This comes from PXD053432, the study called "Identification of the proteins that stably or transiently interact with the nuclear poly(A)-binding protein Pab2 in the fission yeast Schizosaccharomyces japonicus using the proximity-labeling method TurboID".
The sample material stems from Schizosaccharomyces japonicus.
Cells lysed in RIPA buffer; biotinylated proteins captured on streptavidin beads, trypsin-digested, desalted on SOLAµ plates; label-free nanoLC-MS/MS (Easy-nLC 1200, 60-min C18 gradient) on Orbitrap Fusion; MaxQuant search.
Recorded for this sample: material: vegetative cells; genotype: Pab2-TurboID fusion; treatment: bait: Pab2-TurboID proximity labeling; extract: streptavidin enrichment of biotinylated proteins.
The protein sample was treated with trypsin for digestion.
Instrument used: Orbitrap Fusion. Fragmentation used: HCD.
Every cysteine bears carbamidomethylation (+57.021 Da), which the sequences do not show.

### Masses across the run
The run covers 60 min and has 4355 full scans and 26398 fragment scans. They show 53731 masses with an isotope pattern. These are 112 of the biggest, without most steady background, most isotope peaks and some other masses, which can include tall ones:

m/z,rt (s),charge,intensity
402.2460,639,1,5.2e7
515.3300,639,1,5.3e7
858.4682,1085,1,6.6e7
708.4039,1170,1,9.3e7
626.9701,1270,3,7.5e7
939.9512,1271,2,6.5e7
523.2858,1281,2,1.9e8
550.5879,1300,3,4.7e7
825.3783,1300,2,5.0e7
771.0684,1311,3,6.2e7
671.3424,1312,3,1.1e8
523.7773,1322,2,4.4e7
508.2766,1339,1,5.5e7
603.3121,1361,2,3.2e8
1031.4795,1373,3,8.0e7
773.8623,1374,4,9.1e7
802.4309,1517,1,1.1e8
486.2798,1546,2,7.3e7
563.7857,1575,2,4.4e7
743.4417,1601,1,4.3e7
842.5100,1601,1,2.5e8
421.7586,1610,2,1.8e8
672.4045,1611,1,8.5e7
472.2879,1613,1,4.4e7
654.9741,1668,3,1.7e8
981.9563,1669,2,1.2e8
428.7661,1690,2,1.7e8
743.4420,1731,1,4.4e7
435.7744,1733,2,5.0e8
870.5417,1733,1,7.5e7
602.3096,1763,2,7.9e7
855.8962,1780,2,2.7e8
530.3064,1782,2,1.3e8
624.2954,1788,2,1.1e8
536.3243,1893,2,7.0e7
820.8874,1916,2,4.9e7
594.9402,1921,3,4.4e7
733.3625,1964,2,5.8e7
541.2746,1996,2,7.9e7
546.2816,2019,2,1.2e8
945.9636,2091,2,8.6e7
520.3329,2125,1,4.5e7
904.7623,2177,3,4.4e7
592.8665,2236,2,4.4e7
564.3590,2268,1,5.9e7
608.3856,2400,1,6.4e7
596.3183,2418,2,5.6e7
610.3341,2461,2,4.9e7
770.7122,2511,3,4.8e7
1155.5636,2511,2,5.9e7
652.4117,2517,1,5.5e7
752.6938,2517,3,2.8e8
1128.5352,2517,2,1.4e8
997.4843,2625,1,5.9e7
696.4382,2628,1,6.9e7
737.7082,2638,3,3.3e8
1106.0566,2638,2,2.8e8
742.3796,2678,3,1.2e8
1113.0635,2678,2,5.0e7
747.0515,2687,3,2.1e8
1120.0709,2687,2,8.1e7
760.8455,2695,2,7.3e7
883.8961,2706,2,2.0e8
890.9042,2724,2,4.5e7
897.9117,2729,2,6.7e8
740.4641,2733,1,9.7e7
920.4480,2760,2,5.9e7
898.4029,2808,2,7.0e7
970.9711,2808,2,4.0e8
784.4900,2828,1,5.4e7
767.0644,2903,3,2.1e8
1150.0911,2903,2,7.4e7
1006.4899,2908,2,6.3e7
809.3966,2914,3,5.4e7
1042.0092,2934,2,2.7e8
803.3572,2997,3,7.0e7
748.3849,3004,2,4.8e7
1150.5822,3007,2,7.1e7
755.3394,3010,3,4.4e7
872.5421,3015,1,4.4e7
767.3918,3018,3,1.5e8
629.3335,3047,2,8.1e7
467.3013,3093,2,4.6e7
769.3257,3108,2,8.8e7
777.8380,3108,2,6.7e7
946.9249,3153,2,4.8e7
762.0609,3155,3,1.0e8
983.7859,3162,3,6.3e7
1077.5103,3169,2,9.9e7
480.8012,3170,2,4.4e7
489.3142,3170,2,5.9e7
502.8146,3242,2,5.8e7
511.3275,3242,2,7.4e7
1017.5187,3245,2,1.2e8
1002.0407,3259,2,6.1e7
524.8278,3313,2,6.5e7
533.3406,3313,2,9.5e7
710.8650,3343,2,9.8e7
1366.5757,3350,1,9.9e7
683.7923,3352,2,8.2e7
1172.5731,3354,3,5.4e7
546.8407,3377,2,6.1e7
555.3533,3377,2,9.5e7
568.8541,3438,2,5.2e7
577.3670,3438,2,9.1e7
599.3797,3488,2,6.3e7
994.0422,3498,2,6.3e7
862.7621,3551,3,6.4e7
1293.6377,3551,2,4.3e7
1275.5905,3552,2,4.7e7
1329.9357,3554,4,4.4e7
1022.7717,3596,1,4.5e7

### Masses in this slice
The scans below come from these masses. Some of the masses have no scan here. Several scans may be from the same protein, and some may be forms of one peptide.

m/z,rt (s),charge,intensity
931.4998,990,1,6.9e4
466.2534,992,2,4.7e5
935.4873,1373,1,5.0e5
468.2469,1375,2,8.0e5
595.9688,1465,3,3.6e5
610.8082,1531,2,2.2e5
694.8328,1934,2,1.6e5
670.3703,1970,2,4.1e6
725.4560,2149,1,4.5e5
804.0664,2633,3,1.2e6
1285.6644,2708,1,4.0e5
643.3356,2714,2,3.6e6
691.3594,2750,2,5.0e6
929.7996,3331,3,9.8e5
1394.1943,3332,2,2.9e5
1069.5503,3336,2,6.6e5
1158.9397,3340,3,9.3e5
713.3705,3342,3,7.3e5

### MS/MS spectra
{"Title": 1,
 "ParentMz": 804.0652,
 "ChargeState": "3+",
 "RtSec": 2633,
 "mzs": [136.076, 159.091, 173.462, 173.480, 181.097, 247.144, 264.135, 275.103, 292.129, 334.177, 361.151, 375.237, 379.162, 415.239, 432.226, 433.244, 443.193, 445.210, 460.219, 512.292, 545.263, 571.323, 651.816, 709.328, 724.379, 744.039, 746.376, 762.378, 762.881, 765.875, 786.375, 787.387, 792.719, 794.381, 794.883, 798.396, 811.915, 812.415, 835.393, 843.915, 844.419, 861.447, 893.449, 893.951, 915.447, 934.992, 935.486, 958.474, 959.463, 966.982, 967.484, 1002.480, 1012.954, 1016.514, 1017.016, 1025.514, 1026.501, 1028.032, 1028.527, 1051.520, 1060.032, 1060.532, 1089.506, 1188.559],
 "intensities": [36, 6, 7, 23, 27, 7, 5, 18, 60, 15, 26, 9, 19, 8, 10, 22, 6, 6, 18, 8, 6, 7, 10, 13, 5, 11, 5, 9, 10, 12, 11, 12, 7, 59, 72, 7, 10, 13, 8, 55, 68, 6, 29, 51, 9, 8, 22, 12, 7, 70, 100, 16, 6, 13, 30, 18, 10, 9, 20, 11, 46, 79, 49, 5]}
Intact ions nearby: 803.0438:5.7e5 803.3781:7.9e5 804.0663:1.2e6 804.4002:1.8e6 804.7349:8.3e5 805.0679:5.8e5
Best hit: YQSVFVVGIDNVSSQQM[Oxidation]HTVR
P(correct): 0.99
Peak identities: 375.237 (y3); 512.292 (y4); 787.387 (y6); 915.447 (y7); 1002.480 (y8); 1089.506 (y9); 545.263 (y9(2+)); 651.816 (y11(2+)); 709.328 (y12(2+)); 765.875 (y13(2+)); 794.381 (y14(2+)); 843.915 (y15(2+)); 893.449 (y16(2+)); 966.982 (y17(2+)); 1016.514 (y18(2+)); 1060.032 (y19(2+)); 292.129 (b2); 379.162 (b3); 1025.514 (y9-CH4SO); 762.378 (y14-CH4SO(2+)); 811.915 (y15-CH4SO(2+)); 835.393 (y15-NH3(2+)); 861.447 (y16-CH4SO(2+)); 958.474 (y17-NH3(2+)); 1028.032 (y19-CH4SO(2+)); 1051.520 (y19-NH3(2+)); 275.103 (b2-NH3); 361.151 (b3-H2O); 460.219 (b4-H2O); 264.135 (a2); 798.396 (precursor-NH3(3+)); 247.144 (internal VF); 334.177 (internal SVF); 433.244 (internal SVFV); 136.076 (Imm-Y); 762.881 (y14-CH4SO(2+) iso1); 794.883 (y14(2+) iso1); 812.415 (y15-CH4SO(2+) iso1); 844.419 (y15(2+) iso1); 893.951 (y16(2+) iso1); 967.484 (y17(2+) iso1); 1017.016 (y18(2+) iso1); 1028.527 (y19-CH4SO(2+) iso1); 1060.532 (y19(2+) iso1)

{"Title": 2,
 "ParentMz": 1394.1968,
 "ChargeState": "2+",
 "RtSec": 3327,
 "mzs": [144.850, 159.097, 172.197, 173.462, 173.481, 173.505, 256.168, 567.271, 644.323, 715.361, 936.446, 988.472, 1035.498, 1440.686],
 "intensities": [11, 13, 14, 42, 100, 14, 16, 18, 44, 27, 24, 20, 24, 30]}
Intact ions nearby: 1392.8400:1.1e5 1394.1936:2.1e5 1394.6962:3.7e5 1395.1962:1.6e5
Best hit: AYLADPSAFVVAAAPAAAAASADAPAAEEK
P(correct): 0.60
Peak identities: 644.323 (y6); 715.361 (y7); 988.472 (y10); 1440.686 (y16); 936.446 (b9); 1035.498 (b10)

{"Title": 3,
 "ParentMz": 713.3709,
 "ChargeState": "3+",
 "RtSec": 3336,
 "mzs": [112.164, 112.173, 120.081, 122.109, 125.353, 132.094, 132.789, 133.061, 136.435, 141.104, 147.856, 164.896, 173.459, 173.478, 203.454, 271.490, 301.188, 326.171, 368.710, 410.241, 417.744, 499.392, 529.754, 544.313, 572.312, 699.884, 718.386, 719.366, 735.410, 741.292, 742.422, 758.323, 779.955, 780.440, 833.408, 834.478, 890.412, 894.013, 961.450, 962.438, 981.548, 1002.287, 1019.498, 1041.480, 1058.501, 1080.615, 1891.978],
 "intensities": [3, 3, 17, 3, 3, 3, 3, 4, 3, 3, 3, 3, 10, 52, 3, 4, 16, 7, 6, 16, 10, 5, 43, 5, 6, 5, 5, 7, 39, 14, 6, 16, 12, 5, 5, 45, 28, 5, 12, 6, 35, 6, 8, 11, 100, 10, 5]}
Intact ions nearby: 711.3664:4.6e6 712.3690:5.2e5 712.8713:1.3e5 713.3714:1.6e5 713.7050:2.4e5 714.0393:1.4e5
Best hit: PGAIAPLDVFVPAGNTGMEPGK
P(correct): 0.90
Peak identities: 301.188 (y3); 890.412 (y9); 961.450 (y10); 1058.501 (y11); 529.754 (y11(2+)); 410.241 (b5); 735.410 (b8); 834.478 (b9); 981.548 (b10); 1080.615 (b11); 1041.480 (y11-NH3); 326.171 (internal PLD); 572.312 (internal PLDVF); 120.081 (Imm-F)

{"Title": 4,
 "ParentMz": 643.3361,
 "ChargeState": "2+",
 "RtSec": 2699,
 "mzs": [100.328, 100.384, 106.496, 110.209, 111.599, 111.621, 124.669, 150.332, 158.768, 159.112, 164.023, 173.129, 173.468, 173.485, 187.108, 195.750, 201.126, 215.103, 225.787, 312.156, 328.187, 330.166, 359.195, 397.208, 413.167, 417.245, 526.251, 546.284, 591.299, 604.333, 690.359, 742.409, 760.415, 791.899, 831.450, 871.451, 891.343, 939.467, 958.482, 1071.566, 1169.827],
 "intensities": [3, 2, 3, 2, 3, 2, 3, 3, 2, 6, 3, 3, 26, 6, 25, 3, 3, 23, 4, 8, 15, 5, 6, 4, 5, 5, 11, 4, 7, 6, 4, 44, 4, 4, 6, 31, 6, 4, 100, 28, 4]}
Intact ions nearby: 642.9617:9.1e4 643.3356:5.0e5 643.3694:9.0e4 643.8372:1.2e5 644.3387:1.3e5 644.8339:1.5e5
Best hit: DVLSEVPELER
P(correct): 0.99
Peak identities: 417.245 (y3); 546.284 (y4); 742.409 (y6); 871.451 (y7); 958.482 (y8); 1071.566 (y9); 215.103 (b2); 328.187 (b3); 397.208 (b4-H2O); 526.251 (b5-H2O); 187.108 (a2); 312.156 (internal LSE-H2O); 330.166 (internal LSE)

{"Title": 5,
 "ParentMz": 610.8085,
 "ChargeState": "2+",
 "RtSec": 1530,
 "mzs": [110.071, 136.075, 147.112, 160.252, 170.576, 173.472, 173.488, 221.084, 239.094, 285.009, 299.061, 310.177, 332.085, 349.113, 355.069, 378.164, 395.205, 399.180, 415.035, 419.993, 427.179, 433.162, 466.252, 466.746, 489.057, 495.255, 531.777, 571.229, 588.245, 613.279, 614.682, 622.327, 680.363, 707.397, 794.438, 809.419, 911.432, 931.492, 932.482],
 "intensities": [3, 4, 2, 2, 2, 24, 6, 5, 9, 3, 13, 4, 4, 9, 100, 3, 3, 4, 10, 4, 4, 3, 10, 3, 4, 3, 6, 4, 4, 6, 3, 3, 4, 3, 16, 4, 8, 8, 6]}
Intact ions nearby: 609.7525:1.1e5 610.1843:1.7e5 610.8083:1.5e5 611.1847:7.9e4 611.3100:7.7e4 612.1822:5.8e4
Best hit: SAMHSVINAYK
P(correct): 0.99
Peak identities: 147.112 (y1); 310.177 (y2); 495.255 (y4); 707.397 (y6); 794.438 (y7); 931.492 (y8); 466.252 (y8(2+)); 531.777 (y9(2+)); 427.179 (b4); 613.279 (b6); 911.432 (b9); 399.180 (a4); 110.071 (Imm-H); 136.075 (Imm-Y)

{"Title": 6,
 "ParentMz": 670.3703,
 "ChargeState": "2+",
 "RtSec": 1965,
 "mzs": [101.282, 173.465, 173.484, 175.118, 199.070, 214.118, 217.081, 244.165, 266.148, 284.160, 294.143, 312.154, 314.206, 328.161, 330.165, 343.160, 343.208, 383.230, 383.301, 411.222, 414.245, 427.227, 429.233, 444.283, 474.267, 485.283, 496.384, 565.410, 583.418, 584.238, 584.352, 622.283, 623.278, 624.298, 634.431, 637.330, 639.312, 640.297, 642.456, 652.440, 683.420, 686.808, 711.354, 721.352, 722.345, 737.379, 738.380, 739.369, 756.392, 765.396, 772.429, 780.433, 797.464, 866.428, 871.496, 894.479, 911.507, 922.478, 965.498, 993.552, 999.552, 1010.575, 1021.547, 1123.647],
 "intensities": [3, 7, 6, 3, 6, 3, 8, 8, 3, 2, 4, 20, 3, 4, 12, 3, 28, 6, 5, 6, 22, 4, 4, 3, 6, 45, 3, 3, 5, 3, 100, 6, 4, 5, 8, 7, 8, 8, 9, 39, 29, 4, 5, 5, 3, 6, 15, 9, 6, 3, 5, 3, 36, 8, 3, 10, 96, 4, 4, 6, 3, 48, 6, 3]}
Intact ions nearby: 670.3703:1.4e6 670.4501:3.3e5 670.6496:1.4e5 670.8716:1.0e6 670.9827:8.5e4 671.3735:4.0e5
Best hit: ESIVNNVVAAPAR
P(correct): 0.99
Peak identities: 175.118 (y1); 343.208 (y3); 414.245 (y4); 485.283 (y5); 584.352 (y6); 683.420 (y7); 797.464 (y8); 911.507 (y9); 1010.575 (y10); 1123.647 (y11); 217.081 (b2); 330.165 (b3); 429.233 (b4); 756.392 (b7); 780.433 (y8-NH3); 894.479 (y9-NH3); 993.552 (y10-NH3); 199.070 (b2-H2O); 312.154 (b3-H2O); 411.222 (b4-H2O); 639.312 (b6-H2O); 640.297 (b6-NH3); 738.380 (b7-H2O); 739.369 (b7-NH3); 214.118 (internal VN); 328.161 (internal VNN); 427.227 (internal VNNV)

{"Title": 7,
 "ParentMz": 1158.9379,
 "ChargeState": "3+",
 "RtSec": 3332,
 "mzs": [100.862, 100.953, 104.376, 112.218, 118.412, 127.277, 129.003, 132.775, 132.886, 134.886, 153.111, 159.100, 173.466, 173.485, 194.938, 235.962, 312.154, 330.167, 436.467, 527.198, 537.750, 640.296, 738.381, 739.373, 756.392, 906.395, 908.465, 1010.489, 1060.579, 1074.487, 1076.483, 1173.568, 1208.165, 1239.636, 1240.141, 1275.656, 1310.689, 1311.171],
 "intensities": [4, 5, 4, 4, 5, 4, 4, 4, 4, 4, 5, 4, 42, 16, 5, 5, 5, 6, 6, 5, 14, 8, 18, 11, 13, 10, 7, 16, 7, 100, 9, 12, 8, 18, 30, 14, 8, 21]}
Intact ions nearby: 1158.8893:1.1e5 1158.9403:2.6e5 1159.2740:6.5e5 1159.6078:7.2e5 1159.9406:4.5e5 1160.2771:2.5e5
Best hit: ESIVNNVVAAPARPGAIAPLDVFVPAGNTGM[Oxidation]EPGK
P(correct): 0.60
Peak identities: 906.395 (y9); 1074.487 (y11); 537.750 (y11(2+)); 1173.568 (y12); 908.465 (y18(2+)); 1239.636 (y25(2+)); 1310.689 (y27(2+)); 330.167 (b3); 756.392 (b7); 1010.489 (y11-CH4SO); 312.154 (b3-H2O); 640.296 (b6-NH3); 738.381 (b7-H2O); 739.373 (b7-NH3); 1240.141 (y25(2+) iso1)

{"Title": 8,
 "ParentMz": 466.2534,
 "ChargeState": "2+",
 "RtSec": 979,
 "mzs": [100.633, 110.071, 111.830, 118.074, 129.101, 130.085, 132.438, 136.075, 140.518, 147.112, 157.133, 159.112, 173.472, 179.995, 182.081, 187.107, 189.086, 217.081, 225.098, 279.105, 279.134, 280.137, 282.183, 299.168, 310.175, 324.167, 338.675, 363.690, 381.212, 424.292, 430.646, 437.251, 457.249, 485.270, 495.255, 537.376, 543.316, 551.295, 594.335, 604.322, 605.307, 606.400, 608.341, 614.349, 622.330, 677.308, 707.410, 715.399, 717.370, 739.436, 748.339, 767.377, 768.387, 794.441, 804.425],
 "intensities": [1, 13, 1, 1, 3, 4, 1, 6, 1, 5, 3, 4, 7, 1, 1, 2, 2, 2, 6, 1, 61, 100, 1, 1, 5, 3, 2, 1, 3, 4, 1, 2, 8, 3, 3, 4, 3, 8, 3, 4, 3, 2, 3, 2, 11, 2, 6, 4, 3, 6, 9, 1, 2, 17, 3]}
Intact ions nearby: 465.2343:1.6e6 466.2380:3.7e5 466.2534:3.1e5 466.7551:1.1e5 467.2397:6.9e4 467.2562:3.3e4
Compared with scan 5, the neutral mass is about 289.11 Da lighter. Shared peaks include that scan's y1, y2, y4, y6 and y7. Shifted by that mass: scan 5's b6 to 324.167 (b3 here), b9 to 622.330 (b6 here).
Best hit: HSVINAYK
P(correct): 0.99
Peak identities: 147.112 (y1); 310.175 (y2); 381.212 (y3); 495.255 (y4); 608.341 (y5); 707.410 (y6); 794.441 (y7); 225.098 (b2); 324.167 (b3); 437.251 (b4); 551.295 (b5); 622.330 (b6); 129.101 (y1-H2O); 130.085 (y1-NH3); 604.322 (b6-H2O); 605.307 (b6-NH3); 767.377 (b7-H2O); 594.335 (a6); 457.249 (precursor-H2O(2+)); 110.071 (Imm-H); 136.075 (Imm-Y)

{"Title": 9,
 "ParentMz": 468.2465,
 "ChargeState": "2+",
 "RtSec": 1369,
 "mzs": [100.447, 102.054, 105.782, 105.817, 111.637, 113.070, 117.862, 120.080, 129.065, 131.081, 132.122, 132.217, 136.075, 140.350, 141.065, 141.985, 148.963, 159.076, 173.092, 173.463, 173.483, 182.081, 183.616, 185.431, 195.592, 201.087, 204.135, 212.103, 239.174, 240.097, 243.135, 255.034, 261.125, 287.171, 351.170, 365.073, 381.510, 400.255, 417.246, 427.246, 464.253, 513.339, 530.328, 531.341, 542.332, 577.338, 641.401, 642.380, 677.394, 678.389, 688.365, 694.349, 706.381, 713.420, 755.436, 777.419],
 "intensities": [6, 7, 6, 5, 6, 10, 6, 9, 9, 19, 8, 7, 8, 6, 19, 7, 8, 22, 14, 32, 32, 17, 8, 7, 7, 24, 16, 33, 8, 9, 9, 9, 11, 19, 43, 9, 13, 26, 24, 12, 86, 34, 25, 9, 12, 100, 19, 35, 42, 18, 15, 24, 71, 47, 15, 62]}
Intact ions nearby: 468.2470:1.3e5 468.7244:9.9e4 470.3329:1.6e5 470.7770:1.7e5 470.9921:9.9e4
Best hit: GTAEILM[Oxidation]GK
P(correct): 0.99
Peak identities: 204.135 (y2); 351.170 (y3); 464.253 (y4); 577.338 (y5); 706.381 (y6); 777.419 (y7); 159.076 (b2); 287.171 (y3-CH4SO); 400.255 (y4-CH4SO); 513.339 (y5-CH4SO); 642.380 (y6-CH4SO); 688.365 (y6-H2O); 713.420 (y7-CH4SO); 141.065 (b2-H2O); 212.103 (b3-H2O); 131.081 (a2); 173.092 (internal TA); 201.087 (internal AE); 243.135 (internal EI); 261.125 (internal LM[Oxidation]); 102.054 (Imm-E)

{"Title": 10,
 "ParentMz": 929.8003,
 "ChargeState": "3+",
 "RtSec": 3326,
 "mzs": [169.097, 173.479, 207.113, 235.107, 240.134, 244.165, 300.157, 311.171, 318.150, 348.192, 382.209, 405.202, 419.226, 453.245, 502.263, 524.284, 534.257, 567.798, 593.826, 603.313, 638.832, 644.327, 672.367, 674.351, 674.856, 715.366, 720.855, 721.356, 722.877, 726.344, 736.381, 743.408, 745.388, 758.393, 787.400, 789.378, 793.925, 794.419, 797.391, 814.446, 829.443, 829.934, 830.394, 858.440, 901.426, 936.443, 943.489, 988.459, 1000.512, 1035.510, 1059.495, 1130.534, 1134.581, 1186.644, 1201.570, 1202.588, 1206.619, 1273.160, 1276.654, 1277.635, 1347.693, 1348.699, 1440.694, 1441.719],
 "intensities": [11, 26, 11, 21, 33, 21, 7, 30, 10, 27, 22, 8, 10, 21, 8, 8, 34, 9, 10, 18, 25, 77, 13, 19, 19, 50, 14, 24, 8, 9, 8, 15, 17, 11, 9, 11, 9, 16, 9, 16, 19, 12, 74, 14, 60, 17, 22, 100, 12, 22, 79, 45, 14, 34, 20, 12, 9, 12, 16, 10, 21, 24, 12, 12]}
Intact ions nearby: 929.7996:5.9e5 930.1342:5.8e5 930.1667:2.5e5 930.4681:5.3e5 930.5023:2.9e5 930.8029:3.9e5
Best hit: AYLADPSAFVVAAAPAAAAASADAPAAEEK
P(correct): 0.99
Peak identities: 405.202 (y3); 644.327 (y6); 715.366 (y7); 830.394 (y8); 901.426 (y9); 988.459 (y10); 1059.495 (y11); 1130.534 (y12); 1201.570 (y13); 1440.694 (y16); 720.855 (y16(2+)); 235.107 (b2); 348.192 (b3); 419.226 (b4); 534.257 (b5); 789.378 (b8); 936.443 (b9); 1035.510 (b10); 1134.581 (b11); 1276.654 (b13); 1347.693 (b14); 207.113 (a2); 169.097 (internal AP); 240.134 (internal AAP); 300.157 (internal LAD); 311.171 (internal AAAP); 382.209 (internal PAAAA); 453.245 (internal PAAAAA); 502.263 (internal PSAFV); 721.356 (y16(2+) iso1); 1348.699 (b14 iso1)

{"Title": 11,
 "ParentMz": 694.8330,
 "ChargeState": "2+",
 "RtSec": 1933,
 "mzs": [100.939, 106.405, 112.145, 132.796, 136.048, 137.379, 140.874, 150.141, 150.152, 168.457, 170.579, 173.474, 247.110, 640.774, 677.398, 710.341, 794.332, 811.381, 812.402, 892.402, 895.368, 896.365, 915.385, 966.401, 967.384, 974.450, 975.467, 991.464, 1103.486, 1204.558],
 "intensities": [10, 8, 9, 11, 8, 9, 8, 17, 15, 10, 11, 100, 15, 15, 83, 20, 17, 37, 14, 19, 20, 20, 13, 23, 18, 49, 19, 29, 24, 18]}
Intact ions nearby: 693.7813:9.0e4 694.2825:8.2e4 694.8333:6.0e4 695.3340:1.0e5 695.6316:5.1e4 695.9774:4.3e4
Best hit: LATEYTFEGTEK
P(correct): 0.90
Peak identities: 710.341 (y6); 811.381 (y7); 974.450 (y8); 1103.486 (y9); 1204.558 (y10)

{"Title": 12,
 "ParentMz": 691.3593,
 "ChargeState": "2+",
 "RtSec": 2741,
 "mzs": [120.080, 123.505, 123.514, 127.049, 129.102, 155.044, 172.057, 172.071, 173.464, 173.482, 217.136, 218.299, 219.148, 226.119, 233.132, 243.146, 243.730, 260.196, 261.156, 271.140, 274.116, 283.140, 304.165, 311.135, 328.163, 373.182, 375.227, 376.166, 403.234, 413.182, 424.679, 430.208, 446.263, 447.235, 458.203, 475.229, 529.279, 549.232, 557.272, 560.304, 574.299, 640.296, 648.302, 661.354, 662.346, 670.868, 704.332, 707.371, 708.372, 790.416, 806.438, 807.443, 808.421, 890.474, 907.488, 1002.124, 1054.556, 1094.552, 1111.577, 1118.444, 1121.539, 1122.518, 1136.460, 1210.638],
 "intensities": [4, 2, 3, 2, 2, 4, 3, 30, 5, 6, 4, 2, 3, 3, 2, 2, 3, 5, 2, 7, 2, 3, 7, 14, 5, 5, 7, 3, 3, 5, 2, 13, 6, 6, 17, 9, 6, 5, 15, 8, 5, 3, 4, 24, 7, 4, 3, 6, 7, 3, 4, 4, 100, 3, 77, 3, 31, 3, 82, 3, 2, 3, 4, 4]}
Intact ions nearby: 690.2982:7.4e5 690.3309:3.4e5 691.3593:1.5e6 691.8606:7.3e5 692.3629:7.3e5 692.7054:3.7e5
Best hit: GNVGFVFTNADLK
P(correct): 0.99
Peak identities: 260.196 (y2); 375.227 (y3); 446.263 (y4); 560.304 (y5); 661.354 (y6); 808.421 (y7); 907.488 (y8); 1054.556 (y9); 1111.577 (y10); 1210.638 (y11); 172.071 (b2); 271.140 (b3); 328.163 (b4); 475.229 (b5); 574.299 (b6); 1122.518 (b11); 129.102 (y1-H2O); 790.416 (y7-H2O); 890.474 (y8-NH3); 1094.552 (y10-NH3); 155.044 (b2-NH3); 311.135 (b4-NH3); 458.203 (b5-NH3); 557.272 (b6-NH3); 704.332 (b7-NH3); 243.146 (a3); 447.235 (a5); 304.165 (internal VGF); 403.234 (internal VGFV); 120.080 (Imm-F)

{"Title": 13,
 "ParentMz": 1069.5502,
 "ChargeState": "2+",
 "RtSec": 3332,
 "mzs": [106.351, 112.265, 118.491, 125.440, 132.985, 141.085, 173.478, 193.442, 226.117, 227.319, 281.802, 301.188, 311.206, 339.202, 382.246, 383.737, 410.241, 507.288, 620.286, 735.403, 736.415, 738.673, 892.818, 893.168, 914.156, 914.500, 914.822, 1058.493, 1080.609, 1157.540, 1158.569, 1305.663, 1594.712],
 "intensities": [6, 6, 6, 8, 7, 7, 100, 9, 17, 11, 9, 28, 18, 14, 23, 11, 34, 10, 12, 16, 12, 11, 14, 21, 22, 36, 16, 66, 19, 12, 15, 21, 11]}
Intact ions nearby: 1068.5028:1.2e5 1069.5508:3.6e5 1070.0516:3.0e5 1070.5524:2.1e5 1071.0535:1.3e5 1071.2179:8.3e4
Same neutral mass as scan 3, at another charge and at about the same time. Recurring here: that scan's b5, b8, b11, y3 and y11.
Best hit: PGAIAPLDVFVPAGNTGMEPGK
P(correct): 0.90
Peak identities: 301.188 (y3); 1058.493 (y11); 226.117 (b3); 339.202 (b4); 410.241 (b5); 507.288 (b6); 735.403 (b8); 1080.609 (b11); 311.206 (a4); 382.246 (a5)

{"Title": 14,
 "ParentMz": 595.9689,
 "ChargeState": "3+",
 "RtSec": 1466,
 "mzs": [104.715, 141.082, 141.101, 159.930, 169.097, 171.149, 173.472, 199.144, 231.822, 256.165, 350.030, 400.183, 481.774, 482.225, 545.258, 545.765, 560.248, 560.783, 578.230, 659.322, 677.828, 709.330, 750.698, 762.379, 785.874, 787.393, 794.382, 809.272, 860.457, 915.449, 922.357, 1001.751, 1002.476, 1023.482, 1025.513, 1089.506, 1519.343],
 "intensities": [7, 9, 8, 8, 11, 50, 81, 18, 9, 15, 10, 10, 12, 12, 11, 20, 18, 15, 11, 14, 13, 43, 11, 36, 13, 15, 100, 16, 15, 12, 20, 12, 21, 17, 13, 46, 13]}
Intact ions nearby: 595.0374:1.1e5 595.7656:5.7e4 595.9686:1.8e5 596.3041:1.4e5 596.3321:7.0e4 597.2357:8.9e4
Relative to scan 1, the neutral mass is about 624.29 Da lighter. Recurring here: scan 1's y6, y7, y8, y9, y9(2+), y12(2+) and y14(2+).
Best hit: VVGIDNVSSQQM[Oxidation]HTVR
P(correct): 0.99
Peak identities: 659.322 (y5); 787.393 (y6); 915.449 (y7); 1002.476 (y8); 1089.506 (y9); 545.258 (y9(2+)); 709.330 (y12(2+)); 794.382 (y14(2+)); 199.144 (b2); 256.165 (b3); 1025.513 (y9-CH4SO); 762.379 (y14-CH4SO(2+)); 785.874 (y14-NH3(2+)); 171.149 (a2); 400.183 (internal GIDN)

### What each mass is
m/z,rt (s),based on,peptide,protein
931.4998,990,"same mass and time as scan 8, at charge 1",HSVINAYK,rpp0
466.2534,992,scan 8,HSVINAYK,rpp0
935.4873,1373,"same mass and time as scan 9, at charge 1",GTAEILM[Oxidation]GK,rpp0
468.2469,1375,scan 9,GTAEILM[Oxidation]GK,rpp0
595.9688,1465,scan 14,VVGIDNVSSQQM[Oxidation]HTVR,rpp0
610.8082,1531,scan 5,SAMHSVINAYK,rpp0
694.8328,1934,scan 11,LATEYTFEGTEK,rpp0
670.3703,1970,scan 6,ESIVNNVVAAPAR,rpp0
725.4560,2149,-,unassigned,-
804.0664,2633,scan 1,YQSVFVVGIDNVSSQQM[Oxidation]HTVR,rpp0
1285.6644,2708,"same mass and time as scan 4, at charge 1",DVLSEVPELER,rpp0
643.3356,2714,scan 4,DVLSEVPELER,rpp0
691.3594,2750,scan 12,GNVGFVFTNADLK,rpp0
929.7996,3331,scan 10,AYLADPSAFVVAAAPAAAAASADAPAAEEK,rpp0
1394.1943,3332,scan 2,AYLADPSAFVVAAAPAAAAASADAPAAEEK (uncertain),"rpp0, if the peptide is right"
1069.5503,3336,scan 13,PGAIAPLDVFVPAGNTGMEPGK,rpp0
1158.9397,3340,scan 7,ESIVNNVVAAPARPGAIAPLDVFVPAGNTGM[Oxidation]EPGK (uncertain),"rpp0, if the peptide is right"
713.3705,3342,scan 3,PGAIAPLDVFVPAGNTGMEPGK,rpp0

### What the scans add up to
- Scans 1, 3, 4, 5, 6, 8, 9, 10, 11, 12, 13 and 14: 11 peptides of 60S acidic ribosomal protein P0 (rpp0, B6K7X3). These scans cover residues 22-42, 47-55, 65-75, 82-94, 98-132, 234-244, 251-262 and 265-294 of its 311 residues. Scans 2 and 7 may belong here too.